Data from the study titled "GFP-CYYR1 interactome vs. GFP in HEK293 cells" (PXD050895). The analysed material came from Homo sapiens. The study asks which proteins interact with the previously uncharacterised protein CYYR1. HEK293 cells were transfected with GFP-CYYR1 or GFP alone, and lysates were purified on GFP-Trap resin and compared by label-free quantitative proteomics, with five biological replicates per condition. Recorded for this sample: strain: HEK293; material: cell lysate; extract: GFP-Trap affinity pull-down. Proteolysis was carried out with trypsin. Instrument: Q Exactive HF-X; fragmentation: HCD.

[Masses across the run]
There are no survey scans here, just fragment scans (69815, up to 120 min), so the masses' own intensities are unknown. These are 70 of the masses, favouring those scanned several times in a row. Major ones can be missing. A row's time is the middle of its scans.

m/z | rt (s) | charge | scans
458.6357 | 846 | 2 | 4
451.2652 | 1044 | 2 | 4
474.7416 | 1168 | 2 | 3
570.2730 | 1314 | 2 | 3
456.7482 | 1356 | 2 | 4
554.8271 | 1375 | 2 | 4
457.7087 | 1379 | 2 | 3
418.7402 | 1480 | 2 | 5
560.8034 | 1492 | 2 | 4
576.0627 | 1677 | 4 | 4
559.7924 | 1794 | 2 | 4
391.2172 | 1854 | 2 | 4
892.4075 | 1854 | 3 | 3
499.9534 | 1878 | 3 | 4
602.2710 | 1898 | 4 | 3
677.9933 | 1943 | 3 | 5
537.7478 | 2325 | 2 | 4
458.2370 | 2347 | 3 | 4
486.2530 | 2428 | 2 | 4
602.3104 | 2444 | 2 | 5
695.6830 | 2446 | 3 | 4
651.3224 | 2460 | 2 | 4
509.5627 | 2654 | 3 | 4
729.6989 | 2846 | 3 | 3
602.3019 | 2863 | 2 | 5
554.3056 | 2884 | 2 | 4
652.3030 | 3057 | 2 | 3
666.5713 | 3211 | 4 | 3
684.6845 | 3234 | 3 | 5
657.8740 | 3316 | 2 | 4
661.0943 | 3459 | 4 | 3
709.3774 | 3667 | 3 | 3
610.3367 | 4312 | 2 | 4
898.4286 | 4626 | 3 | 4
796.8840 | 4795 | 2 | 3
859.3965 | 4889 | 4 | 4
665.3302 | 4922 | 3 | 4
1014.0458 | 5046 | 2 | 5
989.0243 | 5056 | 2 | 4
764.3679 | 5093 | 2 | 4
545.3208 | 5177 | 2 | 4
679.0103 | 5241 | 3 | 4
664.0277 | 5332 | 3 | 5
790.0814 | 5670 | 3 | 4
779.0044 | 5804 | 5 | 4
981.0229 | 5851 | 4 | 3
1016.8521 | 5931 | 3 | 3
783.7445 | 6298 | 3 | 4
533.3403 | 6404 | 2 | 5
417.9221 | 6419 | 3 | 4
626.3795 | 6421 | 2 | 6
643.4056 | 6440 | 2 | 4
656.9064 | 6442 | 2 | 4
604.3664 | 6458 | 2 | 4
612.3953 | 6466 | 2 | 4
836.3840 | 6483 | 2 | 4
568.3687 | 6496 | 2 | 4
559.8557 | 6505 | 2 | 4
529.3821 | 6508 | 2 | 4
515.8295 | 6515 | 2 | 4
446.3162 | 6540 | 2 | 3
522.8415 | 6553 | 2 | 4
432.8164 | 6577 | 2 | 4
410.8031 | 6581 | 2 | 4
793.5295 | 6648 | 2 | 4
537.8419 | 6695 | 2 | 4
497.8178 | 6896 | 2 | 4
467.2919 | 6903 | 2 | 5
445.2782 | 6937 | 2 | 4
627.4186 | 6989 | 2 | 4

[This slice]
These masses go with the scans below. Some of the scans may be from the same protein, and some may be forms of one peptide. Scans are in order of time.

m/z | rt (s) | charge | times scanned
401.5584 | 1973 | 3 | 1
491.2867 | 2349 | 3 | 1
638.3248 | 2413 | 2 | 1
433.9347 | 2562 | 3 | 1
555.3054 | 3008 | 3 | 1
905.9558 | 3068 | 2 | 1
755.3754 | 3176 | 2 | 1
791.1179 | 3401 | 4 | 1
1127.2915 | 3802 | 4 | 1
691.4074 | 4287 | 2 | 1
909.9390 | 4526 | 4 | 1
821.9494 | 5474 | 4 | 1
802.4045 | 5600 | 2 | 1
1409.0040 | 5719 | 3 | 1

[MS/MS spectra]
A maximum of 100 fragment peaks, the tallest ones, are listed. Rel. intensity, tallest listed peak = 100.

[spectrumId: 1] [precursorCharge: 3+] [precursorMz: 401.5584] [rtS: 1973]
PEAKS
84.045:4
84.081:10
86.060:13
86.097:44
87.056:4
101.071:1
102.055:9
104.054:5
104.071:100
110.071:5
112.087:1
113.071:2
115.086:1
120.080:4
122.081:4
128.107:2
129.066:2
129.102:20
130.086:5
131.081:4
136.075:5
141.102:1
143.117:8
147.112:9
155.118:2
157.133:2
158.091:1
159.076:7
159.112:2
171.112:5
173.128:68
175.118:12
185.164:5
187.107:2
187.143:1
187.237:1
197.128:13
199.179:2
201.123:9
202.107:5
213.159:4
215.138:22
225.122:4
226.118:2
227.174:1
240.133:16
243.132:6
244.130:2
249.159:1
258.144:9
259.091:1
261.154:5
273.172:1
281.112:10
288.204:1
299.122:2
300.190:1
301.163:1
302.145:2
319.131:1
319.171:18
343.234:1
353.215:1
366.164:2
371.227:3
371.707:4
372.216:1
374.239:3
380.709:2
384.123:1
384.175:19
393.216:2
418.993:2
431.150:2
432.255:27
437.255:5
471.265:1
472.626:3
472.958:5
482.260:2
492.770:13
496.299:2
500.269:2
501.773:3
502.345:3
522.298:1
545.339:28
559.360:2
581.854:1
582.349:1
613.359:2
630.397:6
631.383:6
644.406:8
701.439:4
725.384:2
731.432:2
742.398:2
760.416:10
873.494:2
Annotated peaks: 147.112 (y1+) | 261.154 (y2+) | 131.081 (y2++) | 374.239 (y3+) | 631.383 (y5+) | 760.416 (y6+) | 380.709 (y6++) | 873.494 (y7+) | 437.255 (y7++) | 501.773 (y8++) | 201.123 (b2+) | 129.102 (y1-H2O+) | 130.086 (y1-NH3+) | 244.130 (y2-NH3+) | 613.359 (y5-H2O+) | 742.398 (y6-H2O+) | 371.707 (y6-H2O++) | 492.770 (y8-H2O++) | 173.128 (a2+) | 500.269 (int. IEEK) | 84.045 (E-H2O immonium) | 84.081 (K-NH3 immonium) | 86.097 (L/I immonium) | 87.056 (N immonium) | 102.055 (E immonium)
Top candidate: SLEIEEKINK (0.99)
Apparently also in the isolation window: ASVLLGSR (2+), giving 159.076 (b2+) | 175.118 (y1+) | 258.144 (b3+) | 319.171 (y3+) | 371.227 (b4+) | 432.255 (y4+) | 545.339 (y5+) | 644.406 (y6+)

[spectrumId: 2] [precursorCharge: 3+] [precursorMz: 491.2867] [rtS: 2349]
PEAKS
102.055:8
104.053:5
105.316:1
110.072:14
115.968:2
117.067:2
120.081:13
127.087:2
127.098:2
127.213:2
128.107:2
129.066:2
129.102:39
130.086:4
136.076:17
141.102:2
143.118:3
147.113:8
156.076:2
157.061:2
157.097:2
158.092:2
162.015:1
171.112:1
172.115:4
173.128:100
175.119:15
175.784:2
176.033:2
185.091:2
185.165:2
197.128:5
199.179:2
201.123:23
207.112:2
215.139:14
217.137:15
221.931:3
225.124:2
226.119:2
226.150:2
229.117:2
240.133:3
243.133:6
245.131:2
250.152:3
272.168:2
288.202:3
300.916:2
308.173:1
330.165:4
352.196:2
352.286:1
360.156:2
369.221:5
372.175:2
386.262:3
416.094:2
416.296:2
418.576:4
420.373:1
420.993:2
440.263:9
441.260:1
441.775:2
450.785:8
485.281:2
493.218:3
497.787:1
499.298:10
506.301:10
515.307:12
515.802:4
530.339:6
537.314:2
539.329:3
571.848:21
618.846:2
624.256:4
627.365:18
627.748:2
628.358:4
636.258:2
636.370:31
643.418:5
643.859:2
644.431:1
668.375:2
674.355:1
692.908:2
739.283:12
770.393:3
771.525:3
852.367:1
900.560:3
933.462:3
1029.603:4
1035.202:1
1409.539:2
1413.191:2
Compared with scan 1, the neutral mass is about 269.18 Da heavier. Recurring here: that scan's b2+. Moved by the same mass: that scan's y1+ to 416.296 (y3+ here), y2+ to 530.339 (y4+ here), y3+ to 643.418 (y5+ here), y5+ to 900.560 (y7+ here), y6+ to 1029.603 (y8+ here).
Annotated peaks: 175.119 (y1+) | 288.202 (y2+) | 416.296 (y3+) | 530.339 (y4+) | 643.418 (y5+) | 771.525 (y6+) | 386.262 (y6++) | 900.560 (y7+) | 450.785 (y7++) | 1029.603 (y8+) | 515.307 (y8++) | 571.848 (y9++) | 636.370 (y10++) | 692.908 (y11++) | 201.123 (b2+) | 330.165 (b3+) | 158.092 (y1-NH3+) | 441.775 (y7-H2O++) | 506.301 (y8-H2O++) | 627.365 (y10-H2O++) | 173.128 (a2+) | 485.281 (precursor-H2O+++) | 215.139 (int. LE-CO) | 225.124 (int. LE-H2O) | 243.133 (int. LE) | 372.175 (int. EIE) | 102.055 (E immonium)
Top candidate: SLEIEEKINKIR (0.99)

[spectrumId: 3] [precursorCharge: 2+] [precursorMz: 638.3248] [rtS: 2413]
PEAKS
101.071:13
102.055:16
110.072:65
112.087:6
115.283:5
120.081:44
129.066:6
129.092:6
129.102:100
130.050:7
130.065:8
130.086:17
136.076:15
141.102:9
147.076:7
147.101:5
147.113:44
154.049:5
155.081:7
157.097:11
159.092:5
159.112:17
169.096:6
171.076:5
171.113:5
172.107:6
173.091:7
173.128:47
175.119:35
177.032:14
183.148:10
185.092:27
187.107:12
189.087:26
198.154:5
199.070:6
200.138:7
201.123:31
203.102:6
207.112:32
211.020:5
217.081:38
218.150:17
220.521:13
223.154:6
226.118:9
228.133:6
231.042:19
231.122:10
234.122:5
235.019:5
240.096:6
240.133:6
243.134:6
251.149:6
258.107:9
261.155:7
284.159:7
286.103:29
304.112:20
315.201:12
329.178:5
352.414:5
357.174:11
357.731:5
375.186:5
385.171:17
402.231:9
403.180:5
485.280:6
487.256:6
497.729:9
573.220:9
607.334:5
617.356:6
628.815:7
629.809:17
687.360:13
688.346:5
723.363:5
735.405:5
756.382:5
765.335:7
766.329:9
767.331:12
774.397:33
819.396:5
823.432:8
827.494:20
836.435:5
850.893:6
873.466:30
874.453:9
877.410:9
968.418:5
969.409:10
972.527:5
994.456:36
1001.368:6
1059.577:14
Annotated peaks: 147.113 (y1+) | 218.150 (y2+) | 315.201 (y3+) | 402.231 (y4+) | 687.360 (y7+) | 774.397 (y8+) | 873.466 (y9+) | 972.527 (y10+) | 1059.577 (y11+) | 217.081 (b2+) | 304.112 (b3+) | 403.180 (b4+) | 129.102 (y1-H2O+) | 130.086 (y1-NH3+) | 200.138 (y2-H2O+) | 201.123 (y2-NH3+) | 756.382 (y8-H2O+) | 199.070 (b2-H2O+) | 286.103 (b3-H2O+) | 385.171 (b4-H2O+) | 189.087 (a2+) | 375.186 (a4+) | 629.809 (precursor-NH3++) | 102.055 (E immonium)
Top candidate: SESVVSGLDSPAK (0.99)

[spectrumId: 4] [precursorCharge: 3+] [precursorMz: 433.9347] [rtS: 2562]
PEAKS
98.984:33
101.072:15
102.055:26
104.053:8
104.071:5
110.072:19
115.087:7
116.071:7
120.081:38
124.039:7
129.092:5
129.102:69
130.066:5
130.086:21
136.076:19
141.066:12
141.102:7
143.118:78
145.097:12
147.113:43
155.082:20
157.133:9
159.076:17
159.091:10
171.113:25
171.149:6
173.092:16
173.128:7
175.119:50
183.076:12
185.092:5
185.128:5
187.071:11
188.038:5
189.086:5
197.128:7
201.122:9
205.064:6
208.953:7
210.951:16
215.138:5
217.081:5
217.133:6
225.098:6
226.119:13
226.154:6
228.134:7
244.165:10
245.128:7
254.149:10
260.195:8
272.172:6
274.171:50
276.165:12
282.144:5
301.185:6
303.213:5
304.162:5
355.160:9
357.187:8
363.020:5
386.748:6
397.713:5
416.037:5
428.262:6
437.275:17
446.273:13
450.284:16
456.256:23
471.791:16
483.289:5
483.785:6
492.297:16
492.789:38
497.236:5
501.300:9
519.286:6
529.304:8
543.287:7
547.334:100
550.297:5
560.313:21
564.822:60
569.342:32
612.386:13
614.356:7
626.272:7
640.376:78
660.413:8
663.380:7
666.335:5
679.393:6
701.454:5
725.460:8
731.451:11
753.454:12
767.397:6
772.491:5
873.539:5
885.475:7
Annotated peaks: 175.119 (y1+) | 303.213 (y2+) | 450.284 (y3+) | 547.334 (y4+) | 274.171 (y4++) | 660.413 (y5+) | 731.451 (y6+) | 357.187 (b3+) | 456.256 (b4+) | 569.342 (b5+) | 640.376 (b6+) | 753.454 (b7+) | 217.133 (y3-NH3++) | 276.165 (b5-H2O++) | 428.262 (precursor-NH3+++) | 102.055 (E immonium) | 120.081 (F immonium)
Top candidate: RAEVLALPFKR (0.99)

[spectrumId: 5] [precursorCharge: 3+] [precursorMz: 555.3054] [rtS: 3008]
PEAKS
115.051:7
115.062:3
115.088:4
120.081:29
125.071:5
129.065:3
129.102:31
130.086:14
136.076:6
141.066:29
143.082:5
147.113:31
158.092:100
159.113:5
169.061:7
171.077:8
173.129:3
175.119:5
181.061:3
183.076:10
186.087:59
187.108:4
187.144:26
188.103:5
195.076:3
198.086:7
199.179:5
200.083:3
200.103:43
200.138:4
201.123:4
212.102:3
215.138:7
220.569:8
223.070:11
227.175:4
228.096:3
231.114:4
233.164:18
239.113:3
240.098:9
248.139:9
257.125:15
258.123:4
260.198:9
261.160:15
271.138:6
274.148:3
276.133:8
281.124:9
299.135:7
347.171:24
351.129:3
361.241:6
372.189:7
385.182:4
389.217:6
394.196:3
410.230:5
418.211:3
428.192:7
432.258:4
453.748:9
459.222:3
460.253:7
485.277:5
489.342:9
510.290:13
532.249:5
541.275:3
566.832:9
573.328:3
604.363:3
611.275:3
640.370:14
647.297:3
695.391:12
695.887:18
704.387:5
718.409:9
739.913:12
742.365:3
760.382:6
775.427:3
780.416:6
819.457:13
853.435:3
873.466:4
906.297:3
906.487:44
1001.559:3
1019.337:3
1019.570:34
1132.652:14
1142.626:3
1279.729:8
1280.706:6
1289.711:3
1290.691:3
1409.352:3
Annotated peaks: 147.113 (y1+) | 260.198 (y2+) | 361.241 (y3+) | 489.342 (y4+) | 604.363 (y5+) | 718.409 (y6+) | 819.457 (y7+) | 410.230 (y7++) | 906.487 (y8+) | 453.748 (y8++) | 1019.570 (y9+) | 510.290 (y9++) | 1132.652 (y10+) | 566.832 (y10++) | 1279.729 (y11+) | 640.370 (y11++) | 704.387 (y12++) | 739.913 (y13++) | 775.427 (y14++) | 186.087 (b2+) | 257.125 (b3+) | 385.182 (b4+) | 532.249 (b5+) | 129.102 (y1-H2O+) | 130.086 (y1-NH3+) | 1001.559 (y9-H2O+) | 695.391 (y12-H2O++) | 695.887 (y12-NH3++) | 169.061 (b2-NH3+) | 239.113 (b3-H2O+) | 240.098 (b3-NH3+) | 158.092 (a2+) | 115.088 (int. AA-CO) | 143.082 (int. AA) | 173.129 (int. LS-CO) | 187.144 (int. TI-CO) | 199.179 (int. LL-CO) | 200.103 (int. AQ) | 201.123 (int. LS) | 215.138 (int. TI) | 227.175 (int. LL) | 233.164 (int. FL-CO) | 248.139 (int. QF-CO) | 261.160 (int. FL) | 271.138 (int. AAQ) | 276.133 (int. QF) | 347.171 (int. AQF) | 389.217 (int. QFL) | 418.211 (int. AAQF) | 459.222 (int. TNDK) | 460.253 (int. AQFL) | 120.081 (F immonium)
Top candidate: NAAQFLLSTNDKTIK (0.99)

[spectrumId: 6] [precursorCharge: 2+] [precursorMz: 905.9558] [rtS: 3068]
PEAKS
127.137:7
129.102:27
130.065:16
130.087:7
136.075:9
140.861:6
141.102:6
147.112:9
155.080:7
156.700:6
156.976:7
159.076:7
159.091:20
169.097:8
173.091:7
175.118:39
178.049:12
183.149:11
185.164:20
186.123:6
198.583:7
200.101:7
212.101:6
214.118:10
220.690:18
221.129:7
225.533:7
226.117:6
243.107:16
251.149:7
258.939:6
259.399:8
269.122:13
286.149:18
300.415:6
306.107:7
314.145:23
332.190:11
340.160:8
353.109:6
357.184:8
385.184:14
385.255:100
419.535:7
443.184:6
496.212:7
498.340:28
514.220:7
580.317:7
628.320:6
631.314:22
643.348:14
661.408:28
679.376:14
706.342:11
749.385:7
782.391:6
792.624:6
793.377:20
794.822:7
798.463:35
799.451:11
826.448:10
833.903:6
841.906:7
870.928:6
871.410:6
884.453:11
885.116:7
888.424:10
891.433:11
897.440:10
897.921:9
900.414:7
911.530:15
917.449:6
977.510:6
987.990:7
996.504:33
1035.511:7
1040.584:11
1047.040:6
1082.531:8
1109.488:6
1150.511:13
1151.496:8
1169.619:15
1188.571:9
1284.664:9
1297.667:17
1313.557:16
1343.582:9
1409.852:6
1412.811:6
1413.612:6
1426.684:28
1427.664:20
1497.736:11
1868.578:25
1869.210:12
Annotated peaks: 175.118 (y1+) | 385.255 (y3+) | 498.340 (y4+) | 661.408 (y5+) | 798.463 (y6+) | 911.530 (y7+) | 1040.584 (y8+) | 1169.619 (y9+) | 1297.667 (y10+) | 749.385 (y12++) | 243.107 (b4+) | 314.145 (b5+) | 385.184 (b6+) | 514.220 (b7+) | 1150.511 (b12+) | 1313.557 (b13+) | 1426.684 (b14+) | 496.212 (b7-H2O+) | 286.149 (a5+) | 357.184 (a6+) | 897.440 (precursor-NH3++) | 200.101 (int. GAA) | 136.075 (Y immonium)
Top candidate: AGGGAAEQEELHYIPIR (0.99)

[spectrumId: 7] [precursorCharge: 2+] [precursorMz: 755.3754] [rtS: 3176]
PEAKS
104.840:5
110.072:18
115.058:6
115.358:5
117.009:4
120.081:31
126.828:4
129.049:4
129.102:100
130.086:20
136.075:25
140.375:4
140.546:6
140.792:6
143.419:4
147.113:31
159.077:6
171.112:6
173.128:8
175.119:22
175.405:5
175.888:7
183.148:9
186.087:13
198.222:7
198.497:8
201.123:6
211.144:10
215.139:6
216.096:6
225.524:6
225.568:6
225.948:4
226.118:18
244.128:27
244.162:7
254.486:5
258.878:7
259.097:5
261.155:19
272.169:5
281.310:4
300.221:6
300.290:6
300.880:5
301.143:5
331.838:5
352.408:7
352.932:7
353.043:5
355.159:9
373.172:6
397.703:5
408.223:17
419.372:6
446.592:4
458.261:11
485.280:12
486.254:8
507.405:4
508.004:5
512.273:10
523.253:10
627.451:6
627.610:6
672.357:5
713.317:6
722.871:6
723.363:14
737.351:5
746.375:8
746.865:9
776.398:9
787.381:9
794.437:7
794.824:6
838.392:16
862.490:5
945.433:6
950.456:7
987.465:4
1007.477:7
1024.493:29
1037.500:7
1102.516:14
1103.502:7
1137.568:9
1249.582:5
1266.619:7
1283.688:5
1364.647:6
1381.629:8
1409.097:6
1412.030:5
Annotated peaks: 147.113 (y1+) | 261.155 (y2+) | 408.223 (y3+) | 523.253 (y4+) | 723.363 (y6+) | 838.392 (y7+) | 1024.493 (y9+) | 1137.568 (y10+) | 1266.619 (y11+) | 1381.629 (y12+) | 244.128 (b2+) | 373.172 (b3+) | 486.254 (b4+) | 672.357 (b6+) | 787.381 (b7+) | 1102.516 (b10+) | 1249.582 (b11+) | 129.102 (y1-H2O+) | 130.086 (y1-NH3+) | 1007.477 (y9-NH3+) | 226.118 (b2-H2O+) | 355.159 (b3-H2O+) | 458.261 (a4+) | 746.375 (precursor-H2O++) | 746.865 (precursor-NH3++) | 120.081 (F immonium)
Top candidate: KDEISVDSLDFNK (0.99)

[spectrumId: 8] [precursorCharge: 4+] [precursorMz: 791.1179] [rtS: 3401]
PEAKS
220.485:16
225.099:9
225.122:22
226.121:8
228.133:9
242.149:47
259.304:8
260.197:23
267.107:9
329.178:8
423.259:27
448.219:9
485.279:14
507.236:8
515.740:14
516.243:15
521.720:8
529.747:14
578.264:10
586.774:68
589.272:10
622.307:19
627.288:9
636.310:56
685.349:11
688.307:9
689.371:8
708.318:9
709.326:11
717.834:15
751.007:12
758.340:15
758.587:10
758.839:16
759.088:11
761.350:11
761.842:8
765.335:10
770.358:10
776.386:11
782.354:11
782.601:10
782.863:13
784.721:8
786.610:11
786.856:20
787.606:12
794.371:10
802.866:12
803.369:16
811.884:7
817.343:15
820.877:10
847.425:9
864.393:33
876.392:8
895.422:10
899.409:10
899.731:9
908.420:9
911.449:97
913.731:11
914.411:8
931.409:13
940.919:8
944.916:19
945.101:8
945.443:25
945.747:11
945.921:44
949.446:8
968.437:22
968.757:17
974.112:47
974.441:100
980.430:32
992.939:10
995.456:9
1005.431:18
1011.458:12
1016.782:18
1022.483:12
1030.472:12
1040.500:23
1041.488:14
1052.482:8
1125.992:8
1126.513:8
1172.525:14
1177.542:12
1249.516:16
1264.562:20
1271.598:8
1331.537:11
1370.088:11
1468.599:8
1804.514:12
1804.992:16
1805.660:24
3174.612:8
Annotated peaks: 260.197 (y2+) | 423.259 (y3+) | 685.349 (y5+) | 911.449 (y7+) | 1040.500 (y8+) | 1177.542 (y9+) | 589.272 (y9++) | 1264.562 (y10+) | 770.358 (y12++) | 820.877 (y13++) | 864.393 (y14++) | 945.921 (y15++) | 995.456 (y16++) | 1052.482 (y17++) | 899.409 (y22+++) | 945.101 (y23+++) | 974.112 (y24+++) | 1016.782 (y25+++) | 242.149 (b2+) | 329.178 (b3+) | 895.422 (b8+) | 448.219 (b8++) | 529.747 (b9++) | 1172.525 (b10+) | 586.774 (b10++) | 1271.598 (b11+) | 636.310 (b11++) | 717.834 (b12++) | 761.350 (b13++) | 811.884 (b14++) | 949.446 (b16++) | 992.939 (b17++) | 1125.992 (b19++) | 751.007 (b19+++) | 1370.088 (b23++) | 913.731 (b23+++) | 1022.483 (y8-H2O+) | 688.307 (y11-NH3++) | 761.842 (y12-NH3++) | 225.122 (b2-NH3+) | 1041.488 (b9-NH3+) | 578.264 (b10-NH3++) | 627.288 (b11-H2O++) | 709.326 (b12-NH3++) | 802.866 (b14-H2O++) | 803.369 (b14-NH3++) | 876.392 (b15-H2O++) | 940.919 (b16-NH3++) | 786.610 (precursor-H2O++++) | 786.856 (precursor-NH3++++) | 267.107 (int. HE) | 765.335 (int. PEFDYL) | 945.443 (y23+++ M+1) | 974.441 (y24+++ M+1)
Top candidate: IQSHSRGEYNVYSTFQSHEPEFDYLK (0.99)

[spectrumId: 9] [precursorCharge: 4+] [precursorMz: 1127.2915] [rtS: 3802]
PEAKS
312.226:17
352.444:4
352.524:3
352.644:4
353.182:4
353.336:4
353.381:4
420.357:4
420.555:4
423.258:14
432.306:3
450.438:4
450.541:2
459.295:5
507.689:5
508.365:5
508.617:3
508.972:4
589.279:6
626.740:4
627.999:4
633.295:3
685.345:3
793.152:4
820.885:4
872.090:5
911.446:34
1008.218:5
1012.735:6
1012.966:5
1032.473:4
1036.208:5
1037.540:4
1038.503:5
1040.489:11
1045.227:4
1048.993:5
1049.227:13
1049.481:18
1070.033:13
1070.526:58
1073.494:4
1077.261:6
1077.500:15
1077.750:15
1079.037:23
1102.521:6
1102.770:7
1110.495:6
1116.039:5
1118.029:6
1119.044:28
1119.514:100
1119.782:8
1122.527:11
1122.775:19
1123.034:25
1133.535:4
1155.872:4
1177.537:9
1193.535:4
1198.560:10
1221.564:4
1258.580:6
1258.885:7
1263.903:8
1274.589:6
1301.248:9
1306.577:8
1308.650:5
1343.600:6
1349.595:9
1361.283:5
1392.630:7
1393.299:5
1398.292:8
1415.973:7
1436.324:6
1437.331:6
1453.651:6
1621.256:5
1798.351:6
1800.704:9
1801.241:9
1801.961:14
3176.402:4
Annotated peaks: 423.258 (y3+) | 685.345 (y5+) | 911.446 (y7+) | 1040.489 (y8+) | 1177.537 (y9+) | 589.279 (y9++) | 1392.630 (y11+) | 820.885 (y13++) | 1198.560 (y19++) | 1263.903 (y31+++) | 1306.577 (y32+++) | 1398.292 (y34+++) | 312.226 (b3+) | 459.295 (b4+) | 872.090 (b22+++) | 1361.283 (b34+++) | 1122.527 (precursor-NH3++++) | 1122.775 (precursor-NH3++++ M+1) | 1123.034 (precursor-NH3++++ M+2)
Top candidate: VVIFQQEQENKIQSHSRGEYNVYSTFQSHEPEFDYLK as its M+2 isotope (0.50); else VVIFQQEQENKIQSHSRGEYN[Deamidated]VYSTFQSHEPEFDYLK as its M+1 isotope (0.10); else VVIFQQEQEN[Deamidated]KIQSHSRGEYNVYSTFQSHEPEFDYLK as its M+1 isotope (0.10)
Deamidation and a 13C precursor both add about 1 Da.

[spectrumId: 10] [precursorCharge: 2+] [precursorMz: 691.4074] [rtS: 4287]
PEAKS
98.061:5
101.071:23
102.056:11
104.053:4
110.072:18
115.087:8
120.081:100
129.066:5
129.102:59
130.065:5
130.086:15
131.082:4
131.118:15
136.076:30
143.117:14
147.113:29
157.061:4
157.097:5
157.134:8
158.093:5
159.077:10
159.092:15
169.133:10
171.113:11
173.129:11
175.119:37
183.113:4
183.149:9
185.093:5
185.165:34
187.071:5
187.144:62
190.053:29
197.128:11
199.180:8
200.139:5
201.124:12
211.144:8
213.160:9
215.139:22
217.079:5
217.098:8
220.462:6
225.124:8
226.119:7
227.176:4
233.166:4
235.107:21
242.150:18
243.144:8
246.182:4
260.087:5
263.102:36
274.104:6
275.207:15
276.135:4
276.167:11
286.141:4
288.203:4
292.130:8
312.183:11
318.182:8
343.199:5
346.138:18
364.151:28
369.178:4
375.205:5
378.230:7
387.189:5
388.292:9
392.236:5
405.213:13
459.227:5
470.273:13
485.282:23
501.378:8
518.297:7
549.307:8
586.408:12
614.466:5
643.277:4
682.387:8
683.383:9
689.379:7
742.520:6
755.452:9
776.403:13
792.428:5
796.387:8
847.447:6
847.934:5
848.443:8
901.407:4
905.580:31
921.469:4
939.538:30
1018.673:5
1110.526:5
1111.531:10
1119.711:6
Annotated peaks: 147.113 (y1+) | 275.207 (y2+) | 388.292 (y3+) | 501.378 (y4+) | 614.466 (y5+) | 742.520 (y6+) | 905.580 (y7+) | 1018.673 (y8+) | 1119.711 (y9+) | 263.102 (b2+) | 364.151 (b3+) | 129.102 (y1-H2O+) | 130.086 (y1-NH3+) | 346.138 (b3-H2O+) | 459.227 (b4-H2O+) | 235.107 (a2+) | 405.213 (int. IYQ) | 518.297 (int. IYQI) | 101.071 (Q immonium) | 120.081 (F immonium) | 136.076 (Y immonium)
Top candidate: FDTIYQILLKK (0.99)

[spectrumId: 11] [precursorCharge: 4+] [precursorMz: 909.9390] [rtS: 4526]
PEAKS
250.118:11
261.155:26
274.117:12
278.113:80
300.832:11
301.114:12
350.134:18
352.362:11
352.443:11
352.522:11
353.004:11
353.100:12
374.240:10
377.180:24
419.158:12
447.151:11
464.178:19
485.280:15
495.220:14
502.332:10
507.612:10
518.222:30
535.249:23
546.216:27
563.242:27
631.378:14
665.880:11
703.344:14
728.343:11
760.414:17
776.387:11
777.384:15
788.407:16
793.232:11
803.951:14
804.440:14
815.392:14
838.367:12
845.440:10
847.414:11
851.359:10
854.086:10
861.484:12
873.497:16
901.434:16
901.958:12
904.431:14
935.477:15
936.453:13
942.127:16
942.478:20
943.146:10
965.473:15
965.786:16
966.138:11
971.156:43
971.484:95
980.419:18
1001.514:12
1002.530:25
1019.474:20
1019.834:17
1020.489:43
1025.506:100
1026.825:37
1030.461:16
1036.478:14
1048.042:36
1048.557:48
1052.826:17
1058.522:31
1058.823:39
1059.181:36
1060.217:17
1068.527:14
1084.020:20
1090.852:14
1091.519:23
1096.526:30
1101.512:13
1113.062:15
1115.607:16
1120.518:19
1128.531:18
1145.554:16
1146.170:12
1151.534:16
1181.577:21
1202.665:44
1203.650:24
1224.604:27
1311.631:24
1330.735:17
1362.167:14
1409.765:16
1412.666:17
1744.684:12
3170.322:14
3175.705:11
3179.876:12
Against scan 1, this peptide measures about 2434.07 Da heavier. Recurring here: that scan's y2+, y3+, y5+, y6+ and y7+.
Annotated peaks: 261.155 (y2+) | 374.240 (y3+) | 502.332 (y4+) | 631.378 (y5+) | 760.414 (y6+) | 873.497 (y7+) | 1002.530 (y8+) | 1115.607 (y9+) | 1202.665 (y10+) | 1330.735 (y11+) | 665.880 (y11++) | 803.951 (y13++) | 861.484 (y14++) | 1048.042 (y17++) | 1224.604 (y20++) | 1362.167 (y22++) | 942.127 (y23+++) | 971.156 (y24+++) | 1025.506 (y25+++) | 1058.522 (y26+++) | 1096.526 (y27+++) | 350.134 (b3+) | 464.178 (b4+) | 563.242 (b5+) | 447.151 (b4-NH3+) | 546.216 (b5-NH3+) | 535.249 (a5+) | 377.180 (int. YNV) | 971.484 (y24+++ M+1)
Top candidate: GEYNVYSTFQSHEPEFDYLKSLEIEEKINK (0.99)

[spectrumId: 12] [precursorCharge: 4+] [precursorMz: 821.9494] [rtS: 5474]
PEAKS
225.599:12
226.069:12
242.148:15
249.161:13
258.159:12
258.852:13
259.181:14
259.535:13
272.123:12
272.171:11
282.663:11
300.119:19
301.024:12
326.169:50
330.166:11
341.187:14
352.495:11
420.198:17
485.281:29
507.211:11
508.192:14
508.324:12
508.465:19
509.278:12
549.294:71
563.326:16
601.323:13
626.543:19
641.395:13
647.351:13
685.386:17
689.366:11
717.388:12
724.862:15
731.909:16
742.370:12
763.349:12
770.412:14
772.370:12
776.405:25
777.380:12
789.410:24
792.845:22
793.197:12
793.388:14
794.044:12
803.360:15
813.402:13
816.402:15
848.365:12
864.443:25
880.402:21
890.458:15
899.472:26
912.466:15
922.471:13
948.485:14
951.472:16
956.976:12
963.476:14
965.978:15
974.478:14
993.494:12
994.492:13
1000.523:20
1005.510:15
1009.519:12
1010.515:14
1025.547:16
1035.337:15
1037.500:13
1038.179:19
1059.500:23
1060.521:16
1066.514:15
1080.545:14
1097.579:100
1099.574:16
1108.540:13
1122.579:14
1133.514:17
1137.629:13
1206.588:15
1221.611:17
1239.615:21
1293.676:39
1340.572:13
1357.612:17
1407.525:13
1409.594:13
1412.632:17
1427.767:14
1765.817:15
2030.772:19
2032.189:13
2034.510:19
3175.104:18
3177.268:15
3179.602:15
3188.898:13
Annotated peaks: 641.395 (y6+) | 899.472 (y8+) | 1000.523 (y9+) | 1097.579 (y10+) | 549.294 (y10++) | 1293.676 (y12+) | 647.351 (y12++) | 776.405 (b14++) | 890.458 (b16++) | 1080.545 (y10-NH3+) | 300.119 (b3-H2O+)
Top candidate: STEPELIQVKSELPLDPLPVPTEEGNPLLK as its M+2 isotope (0.60)

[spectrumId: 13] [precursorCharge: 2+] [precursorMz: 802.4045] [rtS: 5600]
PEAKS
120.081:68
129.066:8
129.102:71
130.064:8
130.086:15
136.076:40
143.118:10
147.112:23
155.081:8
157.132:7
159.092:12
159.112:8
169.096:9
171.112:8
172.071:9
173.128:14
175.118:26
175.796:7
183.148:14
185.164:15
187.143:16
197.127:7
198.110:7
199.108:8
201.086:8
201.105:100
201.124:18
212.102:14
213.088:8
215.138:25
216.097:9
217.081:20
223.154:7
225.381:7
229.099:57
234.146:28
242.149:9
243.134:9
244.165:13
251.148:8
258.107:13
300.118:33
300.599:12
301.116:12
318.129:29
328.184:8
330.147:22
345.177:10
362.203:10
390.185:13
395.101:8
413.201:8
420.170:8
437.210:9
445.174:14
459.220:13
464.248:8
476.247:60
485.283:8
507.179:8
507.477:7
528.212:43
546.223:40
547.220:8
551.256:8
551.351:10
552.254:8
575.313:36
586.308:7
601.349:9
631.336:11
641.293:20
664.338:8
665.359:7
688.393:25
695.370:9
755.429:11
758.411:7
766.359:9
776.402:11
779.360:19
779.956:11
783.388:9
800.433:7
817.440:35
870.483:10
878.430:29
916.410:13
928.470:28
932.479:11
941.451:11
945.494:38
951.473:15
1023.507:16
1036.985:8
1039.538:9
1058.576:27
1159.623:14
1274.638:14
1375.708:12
Annotated peaks: no assignments
Top candidate: no reliable match

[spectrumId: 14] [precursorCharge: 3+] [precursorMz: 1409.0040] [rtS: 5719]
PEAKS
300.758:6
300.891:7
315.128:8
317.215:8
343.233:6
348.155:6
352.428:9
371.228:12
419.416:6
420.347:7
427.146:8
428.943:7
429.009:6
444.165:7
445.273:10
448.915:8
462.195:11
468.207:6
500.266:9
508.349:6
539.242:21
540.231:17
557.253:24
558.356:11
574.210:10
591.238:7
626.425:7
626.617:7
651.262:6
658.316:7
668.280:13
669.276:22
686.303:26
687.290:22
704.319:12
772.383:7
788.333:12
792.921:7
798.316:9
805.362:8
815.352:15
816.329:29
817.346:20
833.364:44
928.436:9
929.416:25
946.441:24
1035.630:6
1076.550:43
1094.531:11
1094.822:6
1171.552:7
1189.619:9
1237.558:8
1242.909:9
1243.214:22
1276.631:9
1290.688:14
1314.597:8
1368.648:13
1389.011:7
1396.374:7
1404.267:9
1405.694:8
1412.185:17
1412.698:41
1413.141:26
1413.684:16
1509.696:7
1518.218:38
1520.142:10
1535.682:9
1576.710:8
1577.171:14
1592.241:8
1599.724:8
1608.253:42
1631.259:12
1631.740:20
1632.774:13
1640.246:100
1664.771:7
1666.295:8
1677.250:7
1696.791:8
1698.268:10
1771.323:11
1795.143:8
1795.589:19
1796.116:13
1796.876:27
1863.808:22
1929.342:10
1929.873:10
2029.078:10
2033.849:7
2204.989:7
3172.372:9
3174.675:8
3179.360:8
Annotated peaks: 317.215 (y3+) | 445.273 (y4+) | 558.356 (y5+) | 1076.550 (y9+) | 1189.619 (y10+) | 1290.688 (y11+) | 1405.694 (y12+) | 1171.552 (y21++) | 1276.631 (y23++) | 1368.648 (y25++) | 1412.185 (y26++) | 1518.218 (y28++) | 1640.246 (y30++) | 1696.791 (y31++) | 557.253 (b5+) | 686.303 (b6+) | 833.364 (b7+) | 946.441 (b8+) | 1631.259 (y30-H2O++) | 1631.740 (y30-NH3++) | 468.207 (b4-H2O+) | 539.242 (b5-H2O+) | 540.231 (b5-NH3+) | 668.280 (b6-H2O+) | 669.276 (b6-NH3+) | 815.352 (b7-H2O+) | 816.329 (b7-NH3+) | 928.436 (b8-H2O+) | 929.416 (b8-NH3+) | 1509.696 (b28-H2O++) | 805.362 (a7+) | 315.128 (int. ENA) | 444.165 (int. ENAE) | 462.195 (int. NAEF) | 1412.698 (y26++ M+1)
Top candidate: ELENAEFIPM[Oxidation]PDSPSPLSAAFSESEKDTLPYEELQGLK (0.90)

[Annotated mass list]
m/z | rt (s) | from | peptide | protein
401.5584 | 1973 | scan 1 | SLEIEEKINK | PPP2R2A (or a close relative)
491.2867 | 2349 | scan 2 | SLEIEEKINKIR | PPP2R2A (or a close relative)
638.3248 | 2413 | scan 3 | SESVVSGLDSPAK | CIT
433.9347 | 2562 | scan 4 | RAEVLALPFKR | INTS9
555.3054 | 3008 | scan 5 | NAAQFLLSTNDKTIK | PPP2R2A
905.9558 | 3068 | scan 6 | AGGGAAEQEELHYIPIR | NEK9
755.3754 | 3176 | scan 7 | KDEISVDSLDFNK | PPP2R2A (or a close relative)
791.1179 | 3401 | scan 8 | IQSHSRGEYNVYSTFQSHEPEFDYLK | PPP2R2A
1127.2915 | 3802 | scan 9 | VVIFQQEQENKIQSHSRGEYNVYSTFQSHEPEFDYLK as its M+2 isotope (uncertain) | PPP2R2A, if the peptide is right
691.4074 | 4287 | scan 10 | FDTIYQILLKK | TRIM25
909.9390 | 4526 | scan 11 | GEYNVYSTFQSHEPEFDYLKSLEIEEKINK | PPP2R2A (or a close relative)
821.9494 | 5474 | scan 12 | STEPELIQVKSELPLDPLPVPTEEGNPLLK as its M+2 isotope (uncertain) | SLC1A5, if the peptide is right
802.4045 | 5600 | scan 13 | unknown | -
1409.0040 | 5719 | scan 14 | ELENAEFIPM[Oxidation]PDSPSPLSAAFSESEKDTLPYEELQGLK | NEK9

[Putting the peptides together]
- Scans 1, 2, 5, 7, 8 and 11: 6 peptides of Serine/threonine-protein phosphatase 2A 55 kDa regulatory subunit B alpha isoform (PPP2R2A, P63151). These scans cover residues 63-100, 106-120 and 405-417 of its 447 residues. 4 of the peptides could also come from a close relative. Scan 9 may belong here too.
- Scans 6 and 14: 2 peptides of Serine/threonine-protein kinase Nek9 (NEK9, Q8TD19). These scans cover residues 40-56 and 815-852 of its 979 residues.